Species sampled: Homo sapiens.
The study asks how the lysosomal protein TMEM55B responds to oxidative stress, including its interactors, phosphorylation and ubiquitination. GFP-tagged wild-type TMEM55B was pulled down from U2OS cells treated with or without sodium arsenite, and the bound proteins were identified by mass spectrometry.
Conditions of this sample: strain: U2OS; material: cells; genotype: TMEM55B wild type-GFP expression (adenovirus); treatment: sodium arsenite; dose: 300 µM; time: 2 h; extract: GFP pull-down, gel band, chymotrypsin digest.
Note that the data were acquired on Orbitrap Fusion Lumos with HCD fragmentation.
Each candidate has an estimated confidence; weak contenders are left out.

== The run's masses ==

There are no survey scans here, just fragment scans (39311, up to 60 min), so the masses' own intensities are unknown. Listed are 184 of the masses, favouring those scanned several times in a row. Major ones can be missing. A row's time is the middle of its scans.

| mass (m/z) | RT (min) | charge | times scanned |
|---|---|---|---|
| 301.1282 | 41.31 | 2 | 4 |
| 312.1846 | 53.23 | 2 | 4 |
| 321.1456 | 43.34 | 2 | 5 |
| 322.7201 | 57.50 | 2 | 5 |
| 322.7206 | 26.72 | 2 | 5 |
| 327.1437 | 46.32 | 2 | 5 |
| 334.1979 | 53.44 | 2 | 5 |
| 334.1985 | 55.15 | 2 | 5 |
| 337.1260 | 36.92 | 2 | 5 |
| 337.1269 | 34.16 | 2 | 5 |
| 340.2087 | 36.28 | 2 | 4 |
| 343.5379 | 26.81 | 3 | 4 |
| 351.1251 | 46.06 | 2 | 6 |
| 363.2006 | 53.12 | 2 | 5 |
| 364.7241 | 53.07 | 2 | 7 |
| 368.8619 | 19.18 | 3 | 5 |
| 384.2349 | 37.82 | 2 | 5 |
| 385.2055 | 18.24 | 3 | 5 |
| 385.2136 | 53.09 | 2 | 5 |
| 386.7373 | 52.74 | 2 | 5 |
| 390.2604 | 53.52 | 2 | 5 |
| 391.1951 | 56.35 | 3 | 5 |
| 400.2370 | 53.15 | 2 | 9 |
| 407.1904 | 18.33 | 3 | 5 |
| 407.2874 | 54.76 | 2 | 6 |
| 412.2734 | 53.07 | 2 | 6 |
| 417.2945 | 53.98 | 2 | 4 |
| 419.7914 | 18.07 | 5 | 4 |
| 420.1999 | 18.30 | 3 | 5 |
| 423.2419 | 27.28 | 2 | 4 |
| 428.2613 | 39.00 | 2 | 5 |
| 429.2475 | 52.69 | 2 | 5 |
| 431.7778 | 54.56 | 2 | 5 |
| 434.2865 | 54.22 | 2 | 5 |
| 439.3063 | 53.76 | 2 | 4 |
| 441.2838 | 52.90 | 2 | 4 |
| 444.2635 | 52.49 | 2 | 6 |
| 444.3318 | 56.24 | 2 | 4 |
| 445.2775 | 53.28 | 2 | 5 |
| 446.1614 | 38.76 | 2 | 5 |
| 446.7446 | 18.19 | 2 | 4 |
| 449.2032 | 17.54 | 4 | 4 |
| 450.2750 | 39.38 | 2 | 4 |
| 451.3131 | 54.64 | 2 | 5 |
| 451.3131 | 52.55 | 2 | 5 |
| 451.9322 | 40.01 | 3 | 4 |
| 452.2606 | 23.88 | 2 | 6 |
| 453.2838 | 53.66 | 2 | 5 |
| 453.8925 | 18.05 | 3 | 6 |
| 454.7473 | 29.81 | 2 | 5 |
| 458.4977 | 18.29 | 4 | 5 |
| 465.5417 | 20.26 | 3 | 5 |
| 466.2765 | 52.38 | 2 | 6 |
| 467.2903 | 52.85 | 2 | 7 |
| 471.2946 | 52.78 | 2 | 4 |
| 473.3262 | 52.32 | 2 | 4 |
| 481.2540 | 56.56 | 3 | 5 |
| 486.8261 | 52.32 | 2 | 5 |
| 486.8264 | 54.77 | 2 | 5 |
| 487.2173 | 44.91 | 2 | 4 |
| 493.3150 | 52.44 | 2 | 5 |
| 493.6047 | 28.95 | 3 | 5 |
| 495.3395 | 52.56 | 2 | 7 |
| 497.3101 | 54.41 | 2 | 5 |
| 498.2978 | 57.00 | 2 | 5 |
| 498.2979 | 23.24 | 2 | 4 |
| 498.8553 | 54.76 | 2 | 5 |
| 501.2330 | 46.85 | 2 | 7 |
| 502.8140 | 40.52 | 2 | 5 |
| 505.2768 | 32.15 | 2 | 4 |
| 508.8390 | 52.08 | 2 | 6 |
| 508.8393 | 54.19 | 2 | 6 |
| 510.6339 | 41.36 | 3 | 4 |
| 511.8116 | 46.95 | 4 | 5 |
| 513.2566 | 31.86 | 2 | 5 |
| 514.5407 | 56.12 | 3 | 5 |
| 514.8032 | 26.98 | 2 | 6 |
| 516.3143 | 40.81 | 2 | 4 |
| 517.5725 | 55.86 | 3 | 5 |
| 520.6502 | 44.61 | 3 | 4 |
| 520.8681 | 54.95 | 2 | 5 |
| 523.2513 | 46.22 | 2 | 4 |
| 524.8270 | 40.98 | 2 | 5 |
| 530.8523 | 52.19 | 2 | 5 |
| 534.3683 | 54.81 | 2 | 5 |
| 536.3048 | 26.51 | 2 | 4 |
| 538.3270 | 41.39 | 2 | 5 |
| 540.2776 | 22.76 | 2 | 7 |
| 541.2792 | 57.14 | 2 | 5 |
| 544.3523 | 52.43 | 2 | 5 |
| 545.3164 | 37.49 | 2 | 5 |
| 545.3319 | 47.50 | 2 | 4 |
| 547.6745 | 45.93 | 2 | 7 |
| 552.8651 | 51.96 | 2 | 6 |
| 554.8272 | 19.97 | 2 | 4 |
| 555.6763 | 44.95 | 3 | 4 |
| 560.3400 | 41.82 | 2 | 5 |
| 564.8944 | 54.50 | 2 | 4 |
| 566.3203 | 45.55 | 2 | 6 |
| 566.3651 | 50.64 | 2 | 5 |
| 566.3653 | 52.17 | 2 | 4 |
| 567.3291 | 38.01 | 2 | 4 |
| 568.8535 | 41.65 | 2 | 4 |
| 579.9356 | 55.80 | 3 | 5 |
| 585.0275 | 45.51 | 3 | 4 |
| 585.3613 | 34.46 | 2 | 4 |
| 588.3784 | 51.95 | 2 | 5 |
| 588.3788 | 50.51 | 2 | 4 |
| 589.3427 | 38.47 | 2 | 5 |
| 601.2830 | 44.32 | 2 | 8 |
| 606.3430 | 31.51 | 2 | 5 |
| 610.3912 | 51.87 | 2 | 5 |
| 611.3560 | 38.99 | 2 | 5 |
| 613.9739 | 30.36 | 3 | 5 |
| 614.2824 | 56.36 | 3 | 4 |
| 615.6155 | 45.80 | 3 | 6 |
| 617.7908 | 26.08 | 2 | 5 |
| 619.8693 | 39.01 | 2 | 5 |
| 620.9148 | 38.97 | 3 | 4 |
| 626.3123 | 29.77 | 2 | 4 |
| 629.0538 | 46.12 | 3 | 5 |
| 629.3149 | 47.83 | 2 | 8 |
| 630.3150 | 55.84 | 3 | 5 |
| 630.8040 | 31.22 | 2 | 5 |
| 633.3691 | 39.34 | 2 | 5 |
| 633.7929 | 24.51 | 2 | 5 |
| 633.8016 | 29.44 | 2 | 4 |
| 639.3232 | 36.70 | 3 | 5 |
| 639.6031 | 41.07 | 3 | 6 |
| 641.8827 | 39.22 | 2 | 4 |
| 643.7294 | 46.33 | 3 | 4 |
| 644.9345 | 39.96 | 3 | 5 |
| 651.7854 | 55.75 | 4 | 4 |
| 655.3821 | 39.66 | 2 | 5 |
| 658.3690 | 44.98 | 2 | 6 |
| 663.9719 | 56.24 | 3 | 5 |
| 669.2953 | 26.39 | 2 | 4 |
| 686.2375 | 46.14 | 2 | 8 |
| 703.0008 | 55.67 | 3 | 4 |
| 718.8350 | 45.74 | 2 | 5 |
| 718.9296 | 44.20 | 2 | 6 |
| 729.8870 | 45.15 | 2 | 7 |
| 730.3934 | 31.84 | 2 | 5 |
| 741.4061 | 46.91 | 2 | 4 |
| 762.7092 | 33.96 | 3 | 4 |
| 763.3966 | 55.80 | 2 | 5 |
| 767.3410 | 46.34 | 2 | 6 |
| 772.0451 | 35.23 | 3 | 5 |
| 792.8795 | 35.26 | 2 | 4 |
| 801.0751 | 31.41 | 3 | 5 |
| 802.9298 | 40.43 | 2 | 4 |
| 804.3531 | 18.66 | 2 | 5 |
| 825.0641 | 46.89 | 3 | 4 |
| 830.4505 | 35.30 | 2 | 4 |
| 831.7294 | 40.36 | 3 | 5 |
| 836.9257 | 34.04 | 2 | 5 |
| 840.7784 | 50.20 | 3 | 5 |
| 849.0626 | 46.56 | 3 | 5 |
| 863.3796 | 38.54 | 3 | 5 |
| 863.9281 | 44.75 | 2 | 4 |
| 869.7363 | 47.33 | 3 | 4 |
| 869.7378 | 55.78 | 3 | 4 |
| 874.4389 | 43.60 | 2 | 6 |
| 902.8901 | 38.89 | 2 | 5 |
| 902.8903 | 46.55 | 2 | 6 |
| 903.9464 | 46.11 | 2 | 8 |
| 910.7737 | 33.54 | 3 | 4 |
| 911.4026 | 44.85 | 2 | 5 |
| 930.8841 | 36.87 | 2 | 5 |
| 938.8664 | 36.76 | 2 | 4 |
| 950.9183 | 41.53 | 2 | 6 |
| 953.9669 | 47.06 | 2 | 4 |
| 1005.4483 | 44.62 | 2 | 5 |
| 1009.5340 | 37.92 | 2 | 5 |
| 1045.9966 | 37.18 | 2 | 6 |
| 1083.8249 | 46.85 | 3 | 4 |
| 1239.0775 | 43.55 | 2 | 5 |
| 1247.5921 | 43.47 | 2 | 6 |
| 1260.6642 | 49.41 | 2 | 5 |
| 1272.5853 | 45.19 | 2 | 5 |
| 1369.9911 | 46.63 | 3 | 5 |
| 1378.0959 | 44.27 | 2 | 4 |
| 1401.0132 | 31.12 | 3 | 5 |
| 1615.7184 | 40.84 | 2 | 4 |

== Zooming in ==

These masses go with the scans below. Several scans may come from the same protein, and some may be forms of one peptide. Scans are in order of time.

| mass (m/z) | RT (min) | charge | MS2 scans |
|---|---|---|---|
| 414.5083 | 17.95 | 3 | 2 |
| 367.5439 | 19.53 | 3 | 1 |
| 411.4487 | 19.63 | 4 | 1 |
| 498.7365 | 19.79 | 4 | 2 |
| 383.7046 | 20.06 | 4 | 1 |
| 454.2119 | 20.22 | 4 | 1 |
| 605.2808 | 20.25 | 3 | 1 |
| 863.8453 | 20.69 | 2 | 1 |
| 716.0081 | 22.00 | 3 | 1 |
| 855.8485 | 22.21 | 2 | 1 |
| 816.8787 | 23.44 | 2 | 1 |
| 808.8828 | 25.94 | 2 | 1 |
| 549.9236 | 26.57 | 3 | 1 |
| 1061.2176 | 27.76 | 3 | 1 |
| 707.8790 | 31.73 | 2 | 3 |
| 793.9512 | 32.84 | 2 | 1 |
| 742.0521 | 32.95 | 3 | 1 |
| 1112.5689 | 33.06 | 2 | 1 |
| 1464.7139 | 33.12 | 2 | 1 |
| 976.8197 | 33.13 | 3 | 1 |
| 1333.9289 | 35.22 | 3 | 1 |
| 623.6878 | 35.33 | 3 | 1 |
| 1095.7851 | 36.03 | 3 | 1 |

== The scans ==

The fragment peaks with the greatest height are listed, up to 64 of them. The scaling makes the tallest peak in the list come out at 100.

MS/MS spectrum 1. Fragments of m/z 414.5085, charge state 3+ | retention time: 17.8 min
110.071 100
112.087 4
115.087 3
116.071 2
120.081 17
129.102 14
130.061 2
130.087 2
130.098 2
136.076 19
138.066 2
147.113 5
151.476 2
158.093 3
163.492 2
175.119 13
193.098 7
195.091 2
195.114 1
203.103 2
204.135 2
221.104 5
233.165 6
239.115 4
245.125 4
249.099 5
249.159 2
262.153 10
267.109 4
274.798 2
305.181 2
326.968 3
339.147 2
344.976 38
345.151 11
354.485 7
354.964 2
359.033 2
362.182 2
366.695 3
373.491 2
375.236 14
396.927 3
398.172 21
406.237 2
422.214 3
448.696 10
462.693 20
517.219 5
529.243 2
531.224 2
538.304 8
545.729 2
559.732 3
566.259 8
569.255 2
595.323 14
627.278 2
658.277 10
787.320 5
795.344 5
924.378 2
Annotation: 147.113 -> y1 +K; 305.181 -> y3 +SA; 566.259 -> y6 +M[Oxidation]GG; 398.172 -> b4; 129.102 -> y1-H2O; 130.087 -> y1-NH3; 924.378 -> y9-NH3; 462.693 -> y9-NH3(2+); 136.076 -> immonium Y
Possible identities:
  DGQPYDM[Oxidation]GGSAK, strong
Protein: ATP-dependent DNA helicase Q5 (RECQL5, O94762)

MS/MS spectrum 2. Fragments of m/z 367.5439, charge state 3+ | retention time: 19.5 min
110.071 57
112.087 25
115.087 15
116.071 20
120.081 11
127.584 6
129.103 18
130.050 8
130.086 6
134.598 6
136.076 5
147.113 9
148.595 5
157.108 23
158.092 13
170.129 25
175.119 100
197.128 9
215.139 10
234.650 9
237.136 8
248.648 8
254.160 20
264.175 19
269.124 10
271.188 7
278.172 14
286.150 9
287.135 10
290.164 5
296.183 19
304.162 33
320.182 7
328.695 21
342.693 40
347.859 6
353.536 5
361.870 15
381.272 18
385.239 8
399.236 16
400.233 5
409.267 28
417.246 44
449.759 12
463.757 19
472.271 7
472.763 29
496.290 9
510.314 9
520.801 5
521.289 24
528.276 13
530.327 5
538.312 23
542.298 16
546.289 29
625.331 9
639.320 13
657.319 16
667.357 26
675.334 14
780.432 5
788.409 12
Annotation: 175.119 -> y1 +R; 304.162 -> y2 +E; 417.246 -> y3 +L; 546.289 -> y4 +E; 675.334 -> y5 +E; 788.409 -> y6 +L; 472.763 -> y7(2+) +R; 157.108 -> b2(2+) +RR; 278.172 -> b4(2+) +LE; 342.693 -> b5(2+) +E; 399.236 -> b6(2+) +L; 463.757 -> b7(2+) +E; 158.092 -> y1-NH3; 286.150 -> y2-H2O; 287.135 -> y2-NH3; 528.276 -> y4-H2O; 657.319 -> y5-H2O; 296.183 -> b2-NH3; 148.595 -> b2-NH3(2+); 409.267 -> b3-NH3; 538.312 -> b4-NH3; 667.357 -> b5-NH3; 780.432 -> b6-NH3; 361.870 -> parent-NH3(3+); 112.087 -> immonium R-NH3
Possible identities:
  RRLEELER, very strong
Protein: Mitogen-activated protein kinase kinase kinase kinase 4 (MAP4K4, O95819)

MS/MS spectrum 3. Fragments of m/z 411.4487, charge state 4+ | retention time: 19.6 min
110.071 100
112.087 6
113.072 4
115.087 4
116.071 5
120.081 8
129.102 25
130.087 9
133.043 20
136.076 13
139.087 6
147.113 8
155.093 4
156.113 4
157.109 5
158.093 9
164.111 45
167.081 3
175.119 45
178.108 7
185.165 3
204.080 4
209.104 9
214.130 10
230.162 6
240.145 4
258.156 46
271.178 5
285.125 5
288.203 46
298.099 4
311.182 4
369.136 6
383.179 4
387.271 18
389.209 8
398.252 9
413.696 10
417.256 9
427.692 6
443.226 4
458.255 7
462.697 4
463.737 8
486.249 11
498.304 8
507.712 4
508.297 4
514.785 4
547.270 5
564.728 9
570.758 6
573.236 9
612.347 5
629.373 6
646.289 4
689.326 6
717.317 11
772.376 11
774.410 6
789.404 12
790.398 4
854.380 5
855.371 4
Annotation: 175.119 -> y1 +R; 288.203 -> y2 +I; 387.271 -> y3 +V; 629.373 -> y5 +NQ; 789.404 -> y6 +C[Carbamidomethyl]; 463.737 -> y7(2+) +H; 258.156 -> b2 +RT; 178.108 -> b3(2+) +P; 486.249 -> b4 +M; 717.317 -> b6 +C[Carbamidomethyl]A; 854.380 -> b7 +H; 427.692 -> b7(2+); 507.712 -> b8(2+) +C[Carbamidomethyl]; 564.728 -> b9(2+) +N; 157.109 -> y1-H2O; 158.093 -> y1-NH3; 271.178 -> y2-NH3; 498.304 -> y4-NH3; 612.347 -> y5-NH3; 772.376 -> y6-NH3; 570.758 -> y9-NH3(2+); 240.145 -> b2-H2O; 230.162 -> a2; 458.255 -> a4; 689.326 -> a6; 209.104 -> internal-AH; 298.099 -> internal-HC[Carbamidomethyl]; 369.136 -> internal-C[Carbamidomethyl]AH; 110.071 -> immonium H; 112.087 -> immonium R-NH3; 133.043 -> immonium C(cam)
Possible identities:
  RTPMC[Carbamidomethyl]AHC[Carbamidomethyl]NQVIR, very strong
Protein: PDZ and LIM domain protein 5 (PDLIM5, Q96HC4)

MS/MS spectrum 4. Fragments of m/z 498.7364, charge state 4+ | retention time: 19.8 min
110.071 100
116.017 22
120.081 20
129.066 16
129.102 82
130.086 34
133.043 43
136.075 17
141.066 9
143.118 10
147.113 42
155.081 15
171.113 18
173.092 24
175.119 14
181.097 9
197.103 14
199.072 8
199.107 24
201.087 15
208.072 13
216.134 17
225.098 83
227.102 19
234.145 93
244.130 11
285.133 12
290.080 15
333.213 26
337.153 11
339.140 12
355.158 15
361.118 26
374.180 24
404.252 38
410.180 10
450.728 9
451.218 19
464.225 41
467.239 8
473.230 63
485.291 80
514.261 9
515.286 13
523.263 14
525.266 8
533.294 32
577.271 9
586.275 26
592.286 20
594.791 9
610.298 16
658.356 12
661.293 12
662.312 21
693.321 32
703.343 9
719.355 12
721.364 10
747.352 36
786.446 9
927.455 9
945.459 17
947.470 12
Annotation: 147.113 -> y1 +K; 234.145 -> y2 +S; 333.213 -> y3 +V; 404.252 -> y4 +A; 533.294 -> y5 +E; 693.321 -> y6 +C[Carbamidomethyl]; 225.098 -> b2 +SH; 339.140 -> b3 +N; 410.180 -> b4 +A; 610.298 -> b6 +SL; 747.352 -> b7 +H; 374.180 -> b7(2+); 945.459 -> b9 +PT; 473.230 -> b9(2+); 586.275 -> b11(2+) +PE; 129.102 -> y1-H2O; 130.086 -> y1-NH3; 216.134 -> y2-H2O; 515.286 -> y5-H2O; 592.286 -> b6-H2O; 464.225 -> b9-H2O(2+); 577.271 -> b11-H2O(2+); 197.103 -> a2; 719.355 -> a7; 143.118 -> internal-AV-CO; 171.113 -> internal-AV; 173.092 -> internal-EA-CO; 181.097 -> internal-PT-H2O; 199.107 -> internal-PT; 201.087 -> internal-EA; 227.102 -> internal-PE; 290.080 -> internal-C[Carbamidomethyl]E; 361.118 -> internal-C[Carbamidomethyl]EA; 110.071 -> immonium H; 133.043 -> immonium C(cam)
Possible identities:
  SHNASLHPTPEQC[Carbamidomethyl]EAVSK, very strong
Protein: E3 ubiquitin-protein ligase RNF213 (RNF213, Q63HN8)

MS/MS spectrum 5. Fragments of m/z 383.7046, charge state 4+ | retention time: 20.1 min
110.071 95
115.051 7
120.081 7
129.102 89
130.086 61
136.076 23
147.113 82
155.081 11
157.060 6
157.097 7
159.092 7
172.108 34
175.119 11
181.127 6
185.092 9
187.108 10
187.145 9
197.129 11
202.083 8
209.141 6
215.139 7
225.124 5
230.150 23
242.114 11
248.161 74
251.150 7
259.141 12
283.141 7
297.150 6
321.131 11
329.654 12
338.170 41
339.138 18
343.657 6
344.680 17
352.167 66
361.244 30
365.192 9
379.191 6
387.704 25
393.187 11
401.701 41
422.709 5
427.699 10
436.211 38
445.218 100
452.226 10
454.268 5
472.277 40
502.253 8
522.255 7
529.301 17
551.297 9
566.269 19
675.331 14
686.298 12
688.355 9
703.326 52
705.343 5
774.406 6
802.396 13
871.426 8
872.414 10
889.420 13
Annotation: 147.113 -> y1 +K; 248.161 -> y2 +T; 361.244 -> y3 +L; 181.127 -> y3(2+); 202.083 -> b2 +SN; 339.138 -> b3 +H; 452.226 -> b4 +L; 566.269 -> b5 +N; 703.326 -> b6 +H; 352.167 -> b6(2+); 802.396 -> b7 +V; 401.701 -> b7(2+); 889.420 -> b8 +S; 445.218 -> b8(2+); 297.150 -> b8(3+); 522.255 -> b10(2+) +PG; 129.102 -> y1-H2O; 130.086 -> y1-NH3; 230.150 -> y2-H2O; 472.277 -> y4-NH3; 529.301 -> y5-NH3; 321.131 -> b3-H2O; 686.298 -> b6-NH3; 343.657 -> b6-NH3(2+); 393.187 -> b7-NH3(2+); 871.426 -> b8-H2O; 436.211 -> b8-H2O(2+); 675.331 -> a6; 774.406 -> a7; 155.081 -> internal-PG; 157.097 -> internal-SP-CO; 185.092 -> internal-SP; 187.108 -> internal-VS; 187.145 -> internal-LT-CO; 197.129 -> internal-LT-H2O; 215.139 -> internal-LT; 242.114 -> internal-SPG; 251.150 -> internal-HL; 283.141 -> internal-PGQ; 365.192 -> internal-NHL; 502.253 -> internal-HLNH; 110.071 -> immonium H
Possible identities:
  SNHLNHVSPGQLTK, very strong
Protein: Cyclin-Y-like protein 1 (CCNYL1, Q8N7R7)

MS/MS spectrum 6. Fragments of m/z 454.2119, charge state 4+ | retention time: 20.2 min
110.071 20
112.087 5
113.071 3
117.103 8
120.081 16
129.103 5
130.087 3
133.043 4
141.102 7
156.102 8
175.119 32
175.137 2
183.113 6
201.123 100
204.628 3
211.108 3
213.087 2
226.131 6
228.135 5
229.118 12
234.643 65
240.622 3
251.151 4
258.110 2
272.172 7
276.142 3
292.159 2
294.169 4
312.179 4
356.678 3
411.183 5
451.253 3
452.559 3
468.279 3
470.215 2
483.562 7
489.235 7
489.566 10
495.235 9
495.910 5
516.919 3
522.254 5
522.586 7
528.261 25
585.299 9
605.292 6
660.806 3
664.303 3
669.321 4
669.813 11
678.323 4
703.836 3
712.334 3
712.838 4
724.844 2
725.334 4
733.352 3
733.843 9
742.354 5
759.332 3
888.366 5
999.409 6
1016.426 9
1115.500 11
Annotation: 175.119 -> y1 +R; 272.172 -> y2 +P; 585.299 -> y5 +PSE; 251.151 -> b2 +LH; 411.183 -> b3 +C[Carbamidomethyl]; 110.071 -> immonium H; 112.087 -> immonium R-NH3; 133.043 -> immonium C(cam)
Possible identities:
  LHC[Carbamidomethyl]PAAPEHTDPSEPR, strong
Protein: PAS domain-containing serine/threonine-protein kinase (PASK, Q96RG2)

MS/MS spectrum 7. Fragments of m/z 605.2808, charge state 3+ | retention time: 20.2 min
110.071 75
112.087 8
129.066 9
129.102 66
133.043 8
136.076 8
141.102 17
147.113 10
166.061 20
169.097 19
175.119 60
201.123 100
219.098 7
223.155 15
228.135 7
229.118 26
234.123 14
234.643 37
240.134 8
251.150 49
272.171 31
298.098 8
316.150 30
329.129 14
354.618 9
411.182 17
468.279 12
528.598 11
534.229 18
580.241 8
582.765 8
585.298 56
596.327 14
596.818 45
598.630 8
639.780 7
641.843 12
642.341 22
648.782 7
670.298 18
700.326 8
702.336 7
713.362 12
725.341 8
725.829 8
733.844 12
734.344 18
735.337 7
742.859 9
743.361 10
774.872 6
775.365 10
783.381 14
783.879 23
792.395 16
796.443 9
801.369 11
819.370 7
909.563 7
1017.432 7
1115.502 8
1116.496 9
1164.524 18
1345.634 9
The same neutral mass as scan 6, in a different charge state and at about the same time. Shared peaks include that scan's b2, b3, y1, y2 and y5.
Annotation: 175.119 -> y1 +R; 272.171 -> y2 +P; 585.298 -> y5 +PSE; 700.326 -> y6 +D; 801.369 -> y7 +T; 1164.524 -> y10 +PEH; 582.765 -> y10(2+); 702.336 -> y13(2+) +PAA; 251.150 -> b2 +LH; 411.182 -> b3 +C[Carbamidomethyl]; 223.155 -> a2; 240.134 -> internal-PAA; 329.129 -> internal-C[Carbamidomethyl]PA; 110.071 -> immonium H; 112.087 -> immonium R-NH3; 133.043 -> immonium C(cam)
Possible identities:
  LHC[Carbamidomethyl]PAAPEHTDPSEPR, very strong
Protein: PAS domain-containing serine/threonine-protein kinase (PASK, Q96RG2)

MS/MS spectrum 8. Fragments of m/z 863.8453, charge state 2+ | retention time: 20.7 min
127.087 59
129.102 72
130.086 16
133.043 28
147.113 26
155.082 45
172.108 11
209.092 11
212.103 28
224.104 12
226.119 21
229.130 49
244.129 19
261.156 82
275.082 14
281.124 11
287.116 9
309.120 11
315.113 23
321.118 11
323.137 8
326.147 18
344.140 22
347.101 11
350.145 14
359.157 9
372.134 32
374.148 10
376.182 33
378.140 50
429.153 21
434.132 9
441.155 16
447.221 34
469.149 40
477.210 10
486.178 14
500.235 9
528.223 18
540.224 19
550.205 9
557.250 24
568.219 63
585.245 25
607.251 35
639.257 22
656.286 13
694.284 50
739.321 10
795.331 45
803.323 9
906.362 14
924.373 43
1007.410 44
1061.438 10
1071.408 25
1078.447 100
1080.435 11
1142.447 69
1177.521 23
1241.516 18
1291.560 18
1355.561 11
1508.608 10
Annotation: 147.113 -> y1 +K; 261.156 -> y2 +N; 376.182 -> y3 +D; 447.221 -> y4 +A; 607.251 -> y5 +C[Carbamidomethyl]; 694.284 -> y6 +S; 795.331 -> y7 +T; 924.373 -> y8 +E; 1071.408 -> y9 +M[Oxidation]; 1142.447 -> y10 +A; 1241.516 -> y11 +V; 1355.561 -> y12 +N; 155.082 -> b2 +GP; 212.103 -> b3 +G; 372.134 -> b4 +C[Carbamidomethyl]; 486.178 -> b5 +N; 585.245 -> b6 +V; 656.286 -> b7 +A; 803.323 -> b8 +M[Oxidation]; 129.102 -> y1-H2O; 130.086 -> y1-NH3; 244.129 -> y2-NH3; 359.157 -> y3-NH3; 906.362 -> y8-H2O; 1007.410 -> y9-CH4SO; 1078.447 -> y10-CH4SO; 1177.521 -> y11-CH4SO; 1291.560 -> y12-CH4SO; 1508.608 -> y14-CH4SO; 469.149 -> b5-NH3; 568.219 -> b6-NH3; 639.257 -> b7-NH3; 739.321 -> b8-CH4SO; 127.087 -> a2; 344.140 -> a4; 557.250 -> a6; 275.082 -> internal-C[Carbamidomethyl]N; 315.113 -> internal-PGC[Carbamidomethyl]; 347.101 -> internal-C[Carbamidomethyl]AD; 374.148 -> internal-C[Carbamidomethyl]NV; 429.153 -> internal-PGC[Carbamidomethyl]N; 434.132 -> internal-SC[Carbamidomethyl]AD; 528.223 -> internal-PGC[Carbamidomethyl]NV; 133.043 -> immonium C(cam)
Possible identities:
  GPGC[Carbamidomethyl]NVAM[Oxidation]ETSC[Carbamidomethyl]ADNK, very strong
Protein: Teneurin-2 (TENM2, Q9NT68)

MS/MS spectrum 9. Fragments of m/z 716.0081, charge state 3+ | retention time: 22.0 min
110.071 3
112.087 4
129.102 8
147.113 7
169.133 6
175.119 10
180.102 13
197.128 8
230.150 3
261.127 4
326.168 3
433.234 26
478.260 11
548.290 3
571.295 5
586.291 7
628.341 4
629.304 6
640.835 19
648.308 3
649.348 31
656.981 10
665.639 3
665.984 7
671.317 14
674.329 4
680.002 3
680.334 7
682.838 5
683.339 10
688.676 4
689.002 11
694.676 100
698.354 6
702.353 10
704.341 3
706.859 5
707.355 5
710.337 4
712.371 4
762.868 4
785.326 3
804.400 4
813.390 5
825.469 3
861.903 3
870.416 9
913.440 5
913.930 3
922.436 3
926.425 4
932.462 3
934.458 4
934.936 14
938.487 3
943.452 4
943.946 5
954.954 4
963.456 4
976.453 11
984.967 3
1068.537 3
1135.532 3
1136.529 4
Annotation: 175.119 -> y1 +R; 702.353 -> y7; 478.260 -> y9(2+) +PR; 649.348 -> y11(2+) +WR; 706.859 -> y12(2+) +D; 586.291 -> y15(3+) +NTE; 943.452 -> y16(2+) +E; 629.304 -> y16(3+); 261.127 -> b2 +LM[Oxidation]; 938.487 -> y9-NH3; 640.835 -> y11-NH3(2+); 698.354 -> y12-NH3(2+); 762.868 -> y13-NH3(2+); 813.390 -> y14-NH3(2+); 870.416 -> y15-NH3(2+); 934.936 -> y16-NH3(2+); 197.128 -> b2-CH4SO; 785.326 -> b7-CH4SO; 694.676 -> parent-CH4SO(3+); 710.337 -> parent-NH3(3+); 112.087 -> immonium R-NH3; 707.355 -> y12(2+) 13C; 943.946 -> y16(2+) 13C
Possible identities:
  LM[Oxidation]ENTEDWRPRPGTGQSR, strong
Protein: PDZ and LIM domain protein 7 (PDLIM7, Q9NR12)

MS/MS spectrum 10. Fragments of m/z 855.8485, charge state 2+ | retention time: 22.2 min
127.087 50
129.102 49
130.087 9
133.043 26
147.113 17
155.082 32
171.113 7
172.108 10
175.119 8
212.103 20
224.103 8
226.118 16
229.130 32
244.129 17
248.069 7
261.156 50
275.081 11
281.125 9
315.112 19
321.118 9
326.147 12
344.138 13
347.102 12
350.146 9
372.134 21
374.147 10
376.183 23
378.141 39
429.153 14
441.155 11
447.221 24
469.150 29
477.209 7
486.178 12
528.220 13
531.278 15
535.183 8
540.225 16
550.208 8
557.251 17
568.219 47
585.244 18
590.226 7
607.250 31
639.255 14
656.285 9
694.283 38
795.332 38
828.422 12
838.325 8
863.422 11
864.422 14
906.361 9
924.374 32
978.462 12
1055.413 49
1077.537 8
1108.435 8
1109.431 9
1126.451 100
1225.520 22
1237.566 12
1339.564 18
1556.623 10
Against scan 8, the neutral mass is about 15.99 Da lighter. The peaks in common include that scan's y1, y2, y3, y4, y5, y6, y7 and y8. Moved by the same mass: that scan's y9 to 1055.413, y10 to 1126.451, y11 to 1225.520, y12 to 1339.564.
Annotation: 147.113 -> y1 +K; 261.156 -> y2 +N; 376.183 -> y3 +D; 447.221 -> y4 +A; 607.250 -> y5 +C[Carbamidomethyl]; 694.283 -> y6 +S; 795.332 -> y7 +T; 924.374 -> y8 +E; 1055.413 -> y9 +M; 1126.451 -> y10 +A; 1225.520 -> y11 +V; 1339.564 -> y12 +N; 1556.623 -> y14 +GC[Carbamidomethyl]; 155.082 -> b2 +GP; 212.103 -> b3 +G; 372.134 -> b4 +C[Carbamidomethyl]; 486.178 -> b5 +N; 585.244 -> b6 +V; 656.285 -> b7 +A; 129.102 -> y1-H2O; 130.087 -> y1-NH3; 244.129 -> y2-NH3; 590.226 -> y5-NH3; 906.361 -> y8-H2O; 1108.435 -> y10-H2O; 1109.431 -> y10-NH3; 469.150 -> b5-NH3; 568.219 -> b6-NH3; 639.255 -> b7-NH3; 127.087 -> a2; 344.138 -> a4; 557.251 -> a6; 171.113 -> internal-VA; 248.069 -> internal-SC[Carbamidomethyl]; 275.081 -> internal-C[Carbamidomethyl]N; 315.112 -> internal-PGC[Carbamidomethyl]; 347.102 -> internal-C[Carbamidomethyl]AD; 374.147 -> internal-C[Carbamidomethyl]NV; 429.153 -> internal-PGC[Carbamidomethyl]N; 528.220 -> internal-PGC[Carbamidomethyl]NV; 133.043 -> immonium C(cam)
Possible identities:
  GPGC[Carbamidomethyl]NVAMETSC[Carbamidomethyl]ADNK, very strong
Protein: Teneurin-2 (TENM2, Q9NT68)

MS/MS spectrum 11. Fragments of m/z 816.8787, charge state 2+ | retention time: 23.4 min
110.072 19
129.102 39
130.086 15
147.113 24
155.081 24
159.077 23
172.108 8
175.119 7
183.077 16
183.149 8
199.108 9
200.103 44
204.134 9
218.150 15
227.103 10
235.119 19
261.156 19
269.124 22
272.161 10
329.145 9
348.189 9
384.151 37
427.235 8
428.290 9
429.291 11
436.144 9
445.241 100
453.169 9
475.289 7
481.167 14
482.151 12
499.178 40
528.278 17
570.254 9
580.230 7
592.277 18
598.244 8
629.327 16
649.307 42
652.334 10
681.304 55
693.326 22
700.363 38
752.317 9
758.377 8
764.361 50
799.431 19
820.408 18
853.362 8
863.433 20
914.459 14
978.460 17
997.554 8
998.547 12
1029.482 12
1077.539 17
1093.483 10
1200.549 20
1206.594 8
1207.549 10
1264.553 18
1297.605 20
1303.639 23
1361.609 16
Annotation: 147.113 -> y1 +K; 204.134 -> y2 +G; 261.156 -> y3 +G; 348.189 -> y4 +S; 445.241 -> y5 +P; 592.277 -> y6 +M[Oxidation]; 693.326 -> y7 +T; 764.361 -> y8 +A; 863.433 -> y9 +V; 978.460 -> y10 +D; 1093.483 -> y11 +D; 1264.553 -> y13 +GN; 1361.609 -> y14 +P; 681.304 -> y14(2+); 159.077 -> b2 +TG; 272.161 -> b3 +L; 129.102 -> y1-H2O; 130.086 -> y1-NH3; 427.235 -> y5-H2O; 528.278 -> y6-CH4SO; 629.327 -> y7-CH4SO; 700.363 -> y8-CH4SO; 799.431 -> y9-CH4SO; 914.459 -> y10-CH4SO; 1029.482 -> y11-CH4SO; 1200.549 -> y13-CH4SO; 1297.605 -> y14-CH4SO; 649.307 -> y14-CH4SO(2+); 752.317 -> b8-H2O; 269.124 -> internal-PGN; 384.151 -> internal-PGND; 499.178 -> internal-PGNDD; 598.244 -> internal-PGNDDV
Possible identities:
  TGLPGNDDVATM[Oxidation]PSGGK, very strong
Protein: Teneurin-2 (TENM2, Q9NT68)

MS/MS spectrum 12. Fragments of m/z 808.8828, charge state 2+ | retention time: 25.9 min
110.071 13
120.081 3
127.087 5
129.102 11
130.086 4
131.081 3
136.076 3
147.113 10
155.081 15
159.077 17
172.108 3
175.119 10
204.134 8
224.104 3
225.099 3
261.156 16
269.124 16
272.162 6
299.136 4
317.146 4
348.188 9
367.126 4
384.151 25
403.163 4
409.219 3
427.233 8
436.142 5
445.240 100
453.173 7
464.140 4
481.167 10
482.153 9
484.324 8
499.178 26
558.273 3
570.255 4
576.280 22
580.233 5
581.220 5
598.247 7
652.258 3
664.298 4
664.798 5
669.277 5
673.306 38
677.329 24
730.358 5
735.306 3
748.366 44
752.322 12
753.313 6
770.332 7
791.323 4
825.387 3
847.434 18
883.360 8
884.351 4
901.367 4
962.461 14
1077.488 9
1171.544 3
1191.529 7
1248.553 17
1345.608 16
Compared with scan 11, the neutral mass is about 15.99 Da lighter. Recurring here: that scan's b2, b3, y1, y2, y3, y4 and y5. Shifted by that mass: that scan's y6 to 576.280, y7 to 677.329, y8 to 748.366, y9 to 847.434, y10 to 962.461.
Annotation: 147.113 -> y1 +K; 204.134 -> y2 +G; 261.156 -> y3 +G; 348.188 -> y4 +S; 445.240 -> y5 +P; 576.280 -> y6 +M; 677.329 -> y7 +T; 748.366 -> y8 +A; 847.434 -> y9 +V; 962.461 -> y10 +D; 1077.488 -> y11 +D; 1191.529 -> y12 +N; 1248.553 -> y13 +G; 1345.608 -> y14 +P; 673.306 -> y14(2+); 159.077 -> b2 +TG; 272.162 -> b3 +L; 770.332 -> b8; 129.102 -> y1-H2O; 130.086 -> y1-NH3; 427.233 -> y5-H2O; 558.273 -> y6-H2O; 730.358 -> y8-H2O; 664.298 -> y14-H2O(2+); 664.798 -> y14-NH3(2+); 752.322 -> b8-H2O; 753.313 -> b8-NH3; 131.081 -> a2; 127.087 -> internal-PG-CO; 155.081 -> internal-PG; 269.124 -> internal-PGN; 299.136 -> internal-PSGG; 384.151 -> internal-PGND; 499.178 -> internal-PGNDD; 598.247 -> internal-PGNDDV
Possible identities:
  TGLPGNDDVATMPSGGK, very strong
Protein: Teneurin-2 (TENM2, Q9NT68)

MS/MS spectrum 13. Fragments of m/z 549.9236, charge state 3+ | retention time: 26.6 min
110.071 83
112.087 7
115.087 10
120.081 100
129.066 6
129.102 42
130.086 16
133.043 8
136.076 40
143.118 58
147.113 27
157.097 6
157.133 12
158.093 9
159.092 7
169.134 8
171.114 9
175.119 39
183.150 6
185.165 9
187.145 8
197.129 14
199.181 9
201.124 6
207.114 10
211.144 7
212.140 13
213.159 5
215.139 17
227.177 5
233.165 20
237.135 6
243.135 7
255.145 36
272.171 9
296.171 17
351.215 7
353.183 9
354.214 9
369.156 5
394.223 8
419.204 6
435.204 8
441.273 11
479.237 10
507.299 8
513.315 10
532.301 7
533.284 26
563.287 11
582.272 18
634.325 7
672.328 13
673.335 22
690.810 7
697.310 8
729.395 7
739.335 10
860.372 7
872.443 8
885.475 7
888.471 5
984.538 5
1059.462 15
Annotation: 175.119 -> y1 +R; 435.204 -> y3 +ME; 582.272 -> y4 +F; 697.310 -> y5 +D; 860.372 -> y6 +Y; 1059.462 -> y8 +AQ; 690.810 -> y11(2+) +PSH; 739.335 -> y12(2+) +P; 171.114 -> b2 +GL; 158.093 -> y1-NH3; 143.118 -> a2; 183.150 -> internal-LP-CO; 211.144 -> internal-LP; 419.204 -> internal-PPSH; 110.071 -> immonium H; 112.087 -> immonium R-NH3; 120.081 -> immonium F; 136.076 -> immonium Y
Possible identities:
  GLPPSHAQYDFMER, very strong
Protein: Teneurin-2 (TENM2, Q9NT68)

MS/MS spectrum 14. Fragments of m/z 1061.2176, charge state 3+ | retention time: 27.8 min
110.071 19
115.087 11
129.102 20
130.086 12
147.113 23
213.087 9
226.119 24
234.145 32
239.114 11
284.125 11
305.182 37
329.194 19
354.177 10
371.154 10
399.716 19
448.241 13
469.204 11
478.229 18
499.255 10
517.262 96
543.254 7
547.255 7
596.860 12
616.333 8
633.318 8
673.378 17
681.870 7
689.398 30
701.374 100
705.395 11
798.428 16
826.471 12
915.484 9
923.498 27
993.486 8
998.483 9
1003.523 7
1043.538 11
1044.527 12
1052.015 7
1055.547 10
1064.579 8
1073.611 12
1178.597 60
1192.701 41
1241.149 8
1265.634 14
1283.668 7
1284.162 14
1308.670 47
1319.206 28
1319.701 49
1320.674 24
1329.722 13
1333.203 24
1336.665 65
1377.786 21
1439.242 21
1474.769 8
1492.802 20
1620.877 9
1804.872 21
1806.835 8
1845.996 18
Annotation: 147.113 -> y1 +K; 234.145 -> y2 +S; 305.182 -> y3 +A; 517.262 -> y5 +PD; 616.333 -> y6 +V; 826.471 -> y8 +PL; 1192.701 -> y11 +PLR; 596.860 -> y11(2+); 1377.786 -> y13 +GQ; 689.398 -> y13(2+); 1492.802 -> y14 +N[Deamidated]; 1620.877 -> y15 +Q; 1845.996 -> y17 +PQ; 923.498 -> y17(2+); 1241.149 -> y24(2+); 329.194 -> b3 +TAR; 701.374 -> b7; 798.428 -> b8 +P; 399.716 -> b8(2+); 448.241 -> b9(2+) +P; 1178.597 -> b12 +PAD; 1265.634 -> b13 +S; 633.318 -> b13(2+); 1336.665 -> b14 +A; 1804.872 -> b18; 1283.668 -> b25(2+); 1333.203 -> b26(2+) +V; 1439.242 -> b28(2+) +PD; 1474.769 -> b29(2+) +A; 129.102 -> y1-H2O; 130.086 -> y1-NH3; 499.255 -> y5-H2O; 673.378 -> a7; 1308.670 -> a14; 1055.547 -> parent-NH3(3+); 213.087 -> internal-PD; 226.119 -> internal-PQ; 284.125 -> internal-PAD; 354.177 -> internal-PQQ; 371.154 -> internal-PADS; 469.204 -> internal-PQQN[Deamidated]; 478.229 -> internal-PPPAD; 1284.162 -> b25(2+) 13C
Possible identities:
  TARPFGAPPPADSAPQQN[Deamidated]GQPLRPLVPDASK, very strong
Protein: PDZ and LIM domain protein 7 (PDLIM7, Q9NR12)

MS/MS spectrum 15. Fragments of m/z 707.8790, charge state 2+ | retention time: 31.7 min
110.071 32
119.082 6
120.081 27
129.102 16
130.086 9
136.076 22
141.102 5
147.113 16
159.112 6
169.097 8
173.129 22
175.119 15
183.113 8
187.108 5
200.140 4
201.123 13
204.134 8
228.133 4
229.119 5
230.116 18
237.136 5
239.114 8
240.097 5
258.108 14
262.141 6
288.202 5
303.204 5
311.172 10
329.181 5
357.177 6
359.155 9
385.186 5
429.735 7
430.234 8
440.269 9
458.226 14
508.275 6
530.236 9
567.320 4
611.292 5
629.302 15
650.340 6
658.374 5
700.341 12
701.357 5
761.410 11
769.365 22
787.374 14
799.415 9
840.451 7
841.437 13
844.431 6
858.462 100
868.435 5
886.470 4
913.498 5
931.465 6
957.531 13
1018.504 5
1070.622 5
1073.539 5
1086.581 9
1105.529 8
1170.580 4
Annotation: 175.119 -> y1 +R; 761.410 -> y6; 858.462 -> y7 +P; 429.735 -> y7(2+); 957.531 -> y8 +V; 1086.581 -> y9 +E; 201.123 -> b2 +VT; 329.181 -> b3 +Q; 458.226 -> b4 +E; 841.437 -> y7-NH3; 183.113 -> b2-H2O; 311.172 -> b3-H2O; 173.129 -> a2; 357.177 -> internal-QEV; 359.155 -> internal-TQE; 120.081 -> immonium F; 430.234 -> y7(2+) 13C
Possible identities:
  VTQEVPPGVFWR, very strong
Protein: Teneurin-2 (TENM2, Q9NT68)
Probable co-eluting peptide: HTFSGVASVESSSGEAFHVGK/3 at m/z 707.34, with 147.113 -> y1; 204.134 -> y2; 239.114 -> b2; 303.204 -> y3; 530.236 -> b5; 629.302 -> b6; 700.341 -> b7; 787.374 -> b8; 844.431 -> y8; 931.465 -> y9; 1105.529 -> y11

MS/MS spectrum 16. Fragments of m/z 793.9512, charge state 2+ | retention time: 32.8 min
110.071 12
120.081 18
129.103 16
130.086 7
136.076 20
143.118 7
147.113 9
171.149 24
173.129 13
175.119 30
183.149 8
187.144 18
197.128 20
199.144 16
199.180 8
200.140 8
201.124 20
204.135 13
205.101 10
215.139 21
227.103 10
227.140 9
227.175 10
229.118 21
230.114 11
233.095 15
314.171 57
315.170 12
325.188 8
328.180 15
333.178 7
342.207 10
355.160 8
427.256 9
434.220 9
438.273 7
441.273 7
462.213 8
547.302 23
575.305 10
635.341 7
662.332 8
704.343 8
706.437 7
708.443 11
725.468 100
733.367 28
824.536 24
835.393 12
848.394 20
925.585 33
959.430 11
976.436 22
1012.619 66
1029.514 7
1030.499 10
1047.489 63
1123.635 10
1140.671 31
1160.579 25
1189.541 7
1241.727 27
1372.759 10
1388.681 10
Annotation: 175.119 -> y1 +R; 725.468 -> y6; 824.536 -> y7 +V; 925.585 -> y8 +T; 1012.619 -> y9 +S; 1140.671 -> y10 +Q; 1241.727 -> y11 +T; 1372.759 -> y12 +M; 215.139 -> b2 +IT; 708.443 -> y6-NH3; 1123.635 -> y10-NH3; 197.128 -> b2-H2O; 187.144 -> a2; 325.188 -> internal-PLN; 438.273 -> internal-PLNL
Possible identities:
  ITMTQSTVPLNLIR, very strong
Protein: Teneurin-2 (TENM2, Q9NT68)

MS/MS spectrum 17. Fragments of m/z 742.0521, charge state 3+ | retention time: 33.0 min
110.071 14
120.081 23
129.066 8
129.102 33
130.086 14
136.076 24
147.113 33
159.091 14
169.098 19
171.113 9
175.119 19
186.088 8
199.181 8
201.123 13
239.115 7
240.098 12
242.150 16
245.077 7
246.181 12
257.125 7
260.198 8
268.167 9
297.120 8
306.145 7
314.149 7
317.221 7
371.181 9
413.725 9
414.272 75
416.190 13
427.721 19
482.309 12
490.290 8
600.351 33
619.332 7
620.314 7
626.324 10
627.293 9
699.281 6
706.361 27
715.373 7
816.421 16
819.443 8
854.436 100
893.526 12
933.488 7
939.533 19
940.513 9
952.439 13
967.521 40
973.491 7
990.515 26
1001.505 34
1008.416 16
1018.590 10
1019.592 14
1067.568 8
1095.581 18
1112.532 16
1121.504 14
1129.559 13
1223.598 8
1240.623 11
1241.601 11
Annotation: 147.113 -> y1 +K; 246.181 -> y2 +V; 317.221 -> y3 +A; 414.272 -> y4 +P; 600.351 -> y5 +W; 715.373 -> y6 +D; 816.421 -> y7 +T; 1001.505 -> y9 +GQ; 1129.559 -> y10 +Q; 416.190 -> b4; 257.125 -> b5(2+) +P; 626.324 -> b6 +L; 371.181 -> b7(2+) +D; 854.436 -> b8 +I; 427.721 -> b8(2+); 967.521 -> b9 +I; 1095.581 -> b10 +Q; 129.102 -> y1-H2O; 130.086 -> y1-NH3; 1112.532 -> y10-NH3; 620.314 -> y11-H2O(2+); 169.098 -> internal-PA; 171.113 -> internal-AV; 186.088 -> internal-QG; 242.150 -> internal-IQ; 268.167 -> internal-PAV; 159.091 -> immonium W
Possible identities:
  GSRDPLDIIQQGQTDWPAVK, very strong
Protein: Teneurin-2 (TENM2, Q9NT68)

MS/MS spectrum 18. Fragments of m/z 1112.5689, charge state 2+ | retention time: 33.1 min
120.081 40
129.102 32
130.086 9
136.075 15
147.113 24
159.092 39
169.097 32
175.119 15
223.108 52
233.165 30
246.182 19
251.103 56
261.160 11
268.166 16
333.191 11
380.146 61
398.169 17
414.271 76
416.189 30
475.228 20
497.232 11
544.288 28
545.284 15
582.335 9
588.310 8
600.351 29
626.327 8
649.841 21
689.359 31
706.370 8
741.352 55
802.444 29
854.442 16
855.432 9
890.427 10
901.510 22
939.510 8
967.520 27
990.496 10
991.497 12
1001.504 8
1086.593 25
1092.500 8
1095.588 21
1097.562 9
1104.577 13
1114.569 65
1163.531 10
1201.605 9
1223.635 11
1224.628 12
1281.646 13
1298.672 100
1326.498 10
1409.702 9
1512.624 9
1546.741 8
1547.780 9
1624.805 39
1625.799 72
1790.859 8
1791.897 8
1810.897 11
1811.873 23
The same neutral mass as scan 17, in a different charge state and at about the same time. Recurring here: that scan's b8, b9, b10, y1, y2, y4, y5 and y9.
Annotation: 147.113 -> y1 +K; 246.182 -> y2 +V; 414.271 -> y4 +PA; 600.351 -> y5 +W; 1001.504 -> y9; 416.189 -> b4; 626.327 -> b6 +PL; 741.352 -> b7 +D; 854.442 -> b8 +I; 967.520 -> b9 +I; 1095.588 -> b10 +Q; 1223.635 -> b11 +Q; 1624.805 -> b15; 129.102 -> y1-H2O; 130.086 -> y1-NH3; 268.166 -> internal-PAV; 159.092 -> immonium W; 1224.628 -> b11 13C; 1625.799 -> b15 13C
Possible identities:
  GSRDPLDIIQQGQTDWPAVK, very strong
Protein: Teneurin-2 (TENM2, Q9NT68)

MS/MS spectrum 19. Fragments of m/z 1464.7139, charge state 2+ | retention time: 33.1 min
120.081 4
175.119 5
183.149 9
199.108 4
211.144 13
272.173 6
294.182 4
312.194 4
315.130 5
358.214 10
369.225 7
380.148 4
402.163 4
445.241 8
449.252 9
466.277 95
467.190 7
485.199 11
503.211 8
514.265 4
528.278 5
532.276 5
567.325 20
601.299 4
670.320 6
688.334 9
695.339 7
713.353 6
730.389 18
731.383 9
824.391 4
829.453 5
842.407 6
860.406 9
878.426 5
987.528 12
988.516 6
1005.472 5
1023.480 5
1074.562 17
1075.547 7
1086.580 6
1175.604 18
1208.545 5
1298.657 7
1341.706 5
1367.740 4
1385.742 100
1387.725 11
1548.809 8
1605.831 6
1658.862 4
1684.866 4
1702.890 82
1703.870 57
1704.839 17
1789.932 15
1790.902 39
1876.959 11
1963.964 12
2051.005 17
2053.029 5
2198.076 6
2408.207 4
Annotation: 175.119 -> y1 +R; 272.173 -> y2 +P; 369.225 -> y3 +P; 466.277 -> y4 +P; 567.325 -> y5 +T; 730.389 -> y6 +Y; 829.453 -> y7 +V; 987.528 -> y9 +GT; 1074.562 -> y10 +S; 1175.604 -> y11 +T; 1385.742 -> y13 +PL; 1548.809 -> y14 +Y; 1605.831 -> y15 +G; 1702.890 -> y16 +P; 1789.932 -> y17 +S; 1876.959 -> y18 +S; 1963.964 -> y19 +S; 2051.005 -> y20 +S; 2198.076 -> y21 +F; 2408.207 -> y23 +PL; 1298.657 -> y25(2+) +ST; 878.426 -> b9; 449.252 -> y4-NH3; 1367.740 -> y13-H2O; 1684.866 -> y16-H2O; 315.130 -> b4-H2O; 402.163 -> b5-H2O; 503.211 -> b6-H2O; 713.353 -> b8-H2O; 860.406 -> b9-H2O; 1208.545 -> b13-H2O; 183.149 -> internal-PL-CO; 199.108 -> internal-TP; 211.144 -> internal-PL; 294.182 -> internal-TPL-H2O; 312.194 -> internal-TPL; 358.214 -> internal-PLF; 532.276 -> internal-PLFSS; 120.081 -> immonium F
Possible identities:
  TSSGSTPLFSSSSPGYPLTSGTVYTPPPR, very strong
Protein: Teneurin-2 (TENM2, Q9NT68)

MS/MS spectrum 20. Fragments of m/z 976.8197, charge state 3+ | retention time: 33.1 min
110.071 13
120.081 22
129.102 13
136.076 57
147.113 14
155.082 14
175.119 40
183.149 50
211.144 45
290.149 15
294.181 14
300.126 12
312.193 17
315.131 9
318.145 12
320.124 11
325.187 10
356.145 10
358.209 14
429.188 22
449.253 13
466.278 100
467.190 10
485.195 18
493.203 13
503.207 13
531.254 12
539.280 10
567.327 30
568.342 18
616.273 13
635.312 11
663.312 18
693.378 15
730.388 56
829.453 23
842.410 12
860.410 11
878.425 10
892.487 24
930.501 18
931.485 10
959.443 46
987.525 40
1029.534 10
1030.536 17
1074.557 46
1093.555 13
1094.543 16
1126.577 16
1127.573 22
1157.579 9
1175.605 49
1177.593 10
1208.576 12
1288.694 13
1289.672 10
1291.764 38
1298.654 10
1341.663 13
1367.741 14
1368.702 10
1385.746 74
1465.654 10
Same neutral mass as scan 19, in a different charge state and at about the same time. Recurring here: that scan's y5, y6, y7, y9, y10, y11, y13 and y25(2+).
Annotation: 175.119 -> y1 +R; 466.278 -> y4 +PPP; 567.327 -> y5 +T; 730.388 -> y6 +Y; 829.453 -> y7 +V; 930.501 -> y8 +T; 987.525 -> y9 +G; 1074.557 -> y10 +S; 1175.605 -> y11 +T; 1288.694 -> y12 +L; 1385.746 -> y13 +P; 693.378 -> y13(2+); 1298.654 -> y25(2+); 878.425 -> b9; 449.253 -> y4-NH3; 1367.741 -> y13-H2O; 1368.702 -> y13-NH3; 315.131 -> b4-H2O; 503.207 -> b6-H2O; 860.410 -> b9-H2O; 155.082 -> internal-PG; 183.149 -> internal-PL-CO; 211.144 -> internal-PL; 294.181 -> internal-TPL-H2O; 312.193 -> internal-TPL; 318.145 -> internal-PGY; 120.081 -> immonium F; 136.076 -> immonium Y
Possible identities:
  TSSGSTPLFSSSSPGYPLTSGTVYTPPPR, strong
Protein: Teneurin-2 (TENM2, Q9NT68)

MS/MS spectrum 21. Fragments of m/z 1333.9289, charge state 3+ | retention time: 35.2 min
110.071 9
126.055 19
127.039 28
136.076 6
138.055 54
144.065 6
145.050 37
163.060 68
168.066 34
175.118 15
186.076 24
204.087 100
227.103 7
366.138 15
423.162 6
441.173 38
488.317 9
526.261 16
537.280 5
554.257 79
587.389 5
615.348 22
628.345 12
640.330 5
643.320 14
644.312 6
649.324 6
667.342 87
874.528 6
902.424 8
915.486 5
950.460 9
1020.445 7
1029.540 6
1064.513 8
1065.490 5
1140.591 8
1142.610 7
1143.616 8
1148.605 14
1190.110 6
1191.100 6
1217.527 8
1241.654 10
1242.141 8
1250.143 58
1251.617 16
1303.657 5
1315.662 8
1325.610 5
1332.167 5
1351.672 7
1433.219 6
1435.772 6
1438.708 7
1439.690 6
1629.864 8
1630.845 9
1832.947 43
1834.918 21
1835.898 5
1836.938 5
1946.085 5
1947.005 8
Annotation: 175.118 -> y1 +R; 488.317 -> y4 +SLI; 587.389 -> y5 +V; 874.528 -> y8 +SSL; 1629.864 -> y15; 441.173 -> b4; 554.257 -> b5 +I; 667.342 -> b6 +I; 950.460 -> b9 +PGE; 1064.513 -> b10 +N; 423.162 -> b4-H2O; 649.324 -> b6-H2O; 526.261 -> a5; 138.055 -> HexNAc fragment; 144.065 -> HexNAc fragment; 168.066 -> HexNAc-2H2O; 186.076 -> HexNAc-H2O; 204.087 -> HexNAc; 366.138 -> HexHexNAc; 1148.605 -> Y0(2+); 1250.143 -> Y1(2+); 1351.672 -> Y2(2+); 110.071 -> immonium H
Possible identities:
  DSTHIIPGENPFN[Glycan:HexNAc2Hex8]SSLVSLIR selected as M+1, strong
Protein: Teneurin-2 (TENM2, Q9NT68)

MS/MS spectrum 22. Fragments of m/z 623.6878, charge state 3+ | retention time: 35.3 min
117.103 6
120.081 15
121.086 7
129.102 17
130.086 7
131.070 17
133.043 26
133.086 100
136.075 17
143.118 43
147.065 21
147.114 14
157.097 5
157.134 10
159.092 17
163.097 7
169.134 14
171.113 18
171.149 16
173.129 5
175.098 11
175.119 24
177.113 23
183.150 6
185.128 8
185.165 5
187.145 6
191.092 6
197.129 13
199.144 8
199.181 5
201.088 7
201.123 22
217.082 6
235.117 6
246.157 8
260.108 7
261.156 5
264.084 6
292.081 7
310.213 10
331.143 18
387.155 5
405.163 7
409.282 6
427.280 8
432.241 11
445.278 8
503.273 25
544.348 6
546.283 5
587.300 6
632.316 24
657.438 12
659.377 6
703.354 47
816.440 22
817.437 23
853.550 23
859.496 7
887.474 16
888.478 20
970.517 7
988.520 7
Annotation: 147.114 -> y1 +K; 261.156 -> y2 +N; 445.278 -> y4 +LA; 544.348 -> y5 +V; 657.438 -> y6 +L; 853.550 -> y8 +PV; 427.280 -> y8(2+); 199.144 -> b2 +VV; 587.300 -> b6; 129.102 -> y1-H2O; 130.086 -> y1-NH3; 171.149 -> a2; 133.043 -> immonium C(cam)
Possible identities:
  VVTSEALC[Carbamidomethyl]GVPVLVLANK, strong
Protein: ADP-ribosylation factor-related protein 1 (ARFRP1, Q13795)
Probable co-eluting peptide: AVC[Carbamidomethyl]MLSNTTAIAEAWAR/3 at m/z 622.31, with 171.113 -> b2; 175.119 -> y1; 246.157 -> y2; 331.143 -> b3; 503.273 -> y4; 632.316 -> y5; 703.354 -> y6; 816.440 -> y7; 887.474 -> y8; 988.520 -> y9

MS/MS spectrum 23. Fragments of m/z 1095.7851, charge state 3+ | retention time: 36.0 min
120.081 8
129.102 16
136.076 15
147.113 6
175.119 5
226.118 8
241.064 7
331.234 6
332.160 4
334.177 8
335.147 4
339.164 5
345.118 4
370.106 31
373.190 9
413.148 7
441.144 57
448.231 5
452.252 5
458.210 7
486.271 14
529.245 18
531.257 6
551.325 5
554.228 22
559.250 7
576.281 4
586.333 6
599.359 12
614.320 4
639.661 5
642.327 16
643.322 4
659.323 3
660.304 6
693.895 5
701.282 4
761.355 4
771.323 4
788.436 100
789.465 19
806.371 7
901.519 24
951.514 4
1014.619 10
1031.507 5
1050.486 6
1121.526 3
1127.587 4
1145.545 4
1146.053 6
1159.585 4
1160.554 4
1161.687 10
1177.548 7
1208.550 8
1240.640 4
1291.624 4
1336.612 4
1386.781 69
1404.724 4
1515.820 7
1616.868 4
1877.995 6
Annotation: 175.119 -> y1 +R; 335.147 -> y2 +C[Carbamidomethyl]; 448.231 -> y3 +L; 1050.486 -> y8; 1121.526 -> y9 +A; 1208.550 -> y10 +S; 1336.612 -> y11 +Q; 701.282 -> b7; 373.190 -> y6-NH3(2+); 660.304 -> y11-NH3(2+)
Possible identities:
  DNEGDGLVDC[Carbamidomethyl]LDPDC[Carbamidomethyl]C[Carbamidomethyl]LQSAC[Carbamidomethyl]QNSLLC[Carbamidomethyl]R selected as M+1, strong
Protein: Teneurin-2 (TENM2, Q9NT68)

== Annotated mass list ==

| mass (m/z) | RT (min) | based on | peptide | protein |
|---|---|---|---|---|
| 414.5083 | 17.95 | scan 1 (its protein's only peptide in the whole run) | DGQPYDM[Oxidation]GGSAK | RECQL5 (rests on one peptide) |
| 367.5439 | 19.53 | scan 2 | RRLEELER | MAP4K4 |
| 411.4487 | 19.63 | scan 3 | RTPMC[Carbamidomethyl]AHC[Carbamidomethyl]NQVIR | PDLIM5 |
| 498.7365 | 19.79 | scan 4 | SHNASLHPTPEQC[Carbamidomethyl]EAVSK | RNF213 |
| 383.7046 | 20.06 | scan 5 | SNHLNHVSPGQLTK | CCNYL1 |
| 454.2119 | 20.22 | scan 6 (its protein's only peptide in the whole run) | LHC[Carbamidomethyl]PAAPEHTDPSEPR | PASK (rests on one peptide) |
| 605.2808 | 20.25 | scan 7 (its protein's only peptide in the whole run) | LHC[Carbamidomethyl]PAAPEHTDPSEPR | PASK (rests on one peptide) |
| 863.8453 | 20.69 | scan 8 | GPGC[Carbamidomethyl]NVAM[Oxidation]ETSC[Carbamidomethyl]ADNK | TENM2 |
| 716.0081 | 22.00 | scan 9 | LM[Oxidation]ENTEDWRPRPGTGQSR | PDLIM7 |
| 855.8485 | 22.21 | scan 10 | GPGC[Carbamidomethyl]NVAMETSC[Carbamidomethyl]ADNK | TENM2 |
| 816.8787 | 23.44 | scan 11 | TGLPGNDDVATM[Oxidation]PSGGK | TENM2 |
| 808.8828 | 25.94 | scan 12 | TGLPGNDDVATMPSGGK | TENM2 |
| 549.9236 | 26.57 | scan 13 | GLPPSHAQYDFMER | TENM2 |
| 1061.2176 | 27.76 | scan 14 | TARPFGAPPPADSAPQQN[Deamidated]GQPLRPLVPDASK | PDLIM7 |
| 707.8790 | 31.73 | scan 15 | VTQEVPPGVFWR | TENM2 |
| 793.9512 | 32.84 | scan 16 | ITMTQSTVPLNLIR | TENM2 |
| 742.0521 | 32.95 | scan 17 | GSRDPLDIIQQGQTDWPAVK | TENM2 |
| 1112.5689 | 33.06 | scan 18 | GSRDPLDIIQQGQTDWPAVK | TENM2 |
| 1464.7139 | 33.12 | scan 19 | TSSGSTPLFSSSSPGYPLTSGTVYTPPPR | TENM2 |
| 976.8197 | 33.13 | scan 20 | TSSGSTPLFSSSSPGYPLTSGTVYTPPPR | TENM2 |
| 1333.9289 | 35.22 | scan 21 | DSTHIIPGENPFN[Glycan:HexNAc2Hex8]SSLVSLIR selected as M+1 | TENM2 |
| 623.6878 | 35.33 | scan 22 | VVTSEALC[Carbamidomethyl]GVPVLVLANK | ARFRP1 |
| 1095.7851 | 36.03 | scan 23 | DNEGDGLVDC[Carbamidomethyl]LDPDC[Carbamidomethyl]C[Carbamidomethyl]LQSAC[Carbamidomethyl]QNSLLC[Carbamidomethyl]R selected as M+1 | TENM2 |

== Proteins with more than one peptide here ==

- Scans 8, 10, 11, 12, 13, 15, 16, 17, 18, 19, 20, 21 and 23: 9 peptides of Teneurin-2 (TENM2, Q9NT68). These scans cover residues 322-350, 420-436, 457-468, 498-511, 837-900, 913-933 and 1085-1098 of its 2774 residues.
- Scans 9 and 14: 2 peptides of PDZ and LIM domain protein 7 (PDLIM7, Q9NR12). These scans cover residues 115-145 and 148-165 of its 457 residues.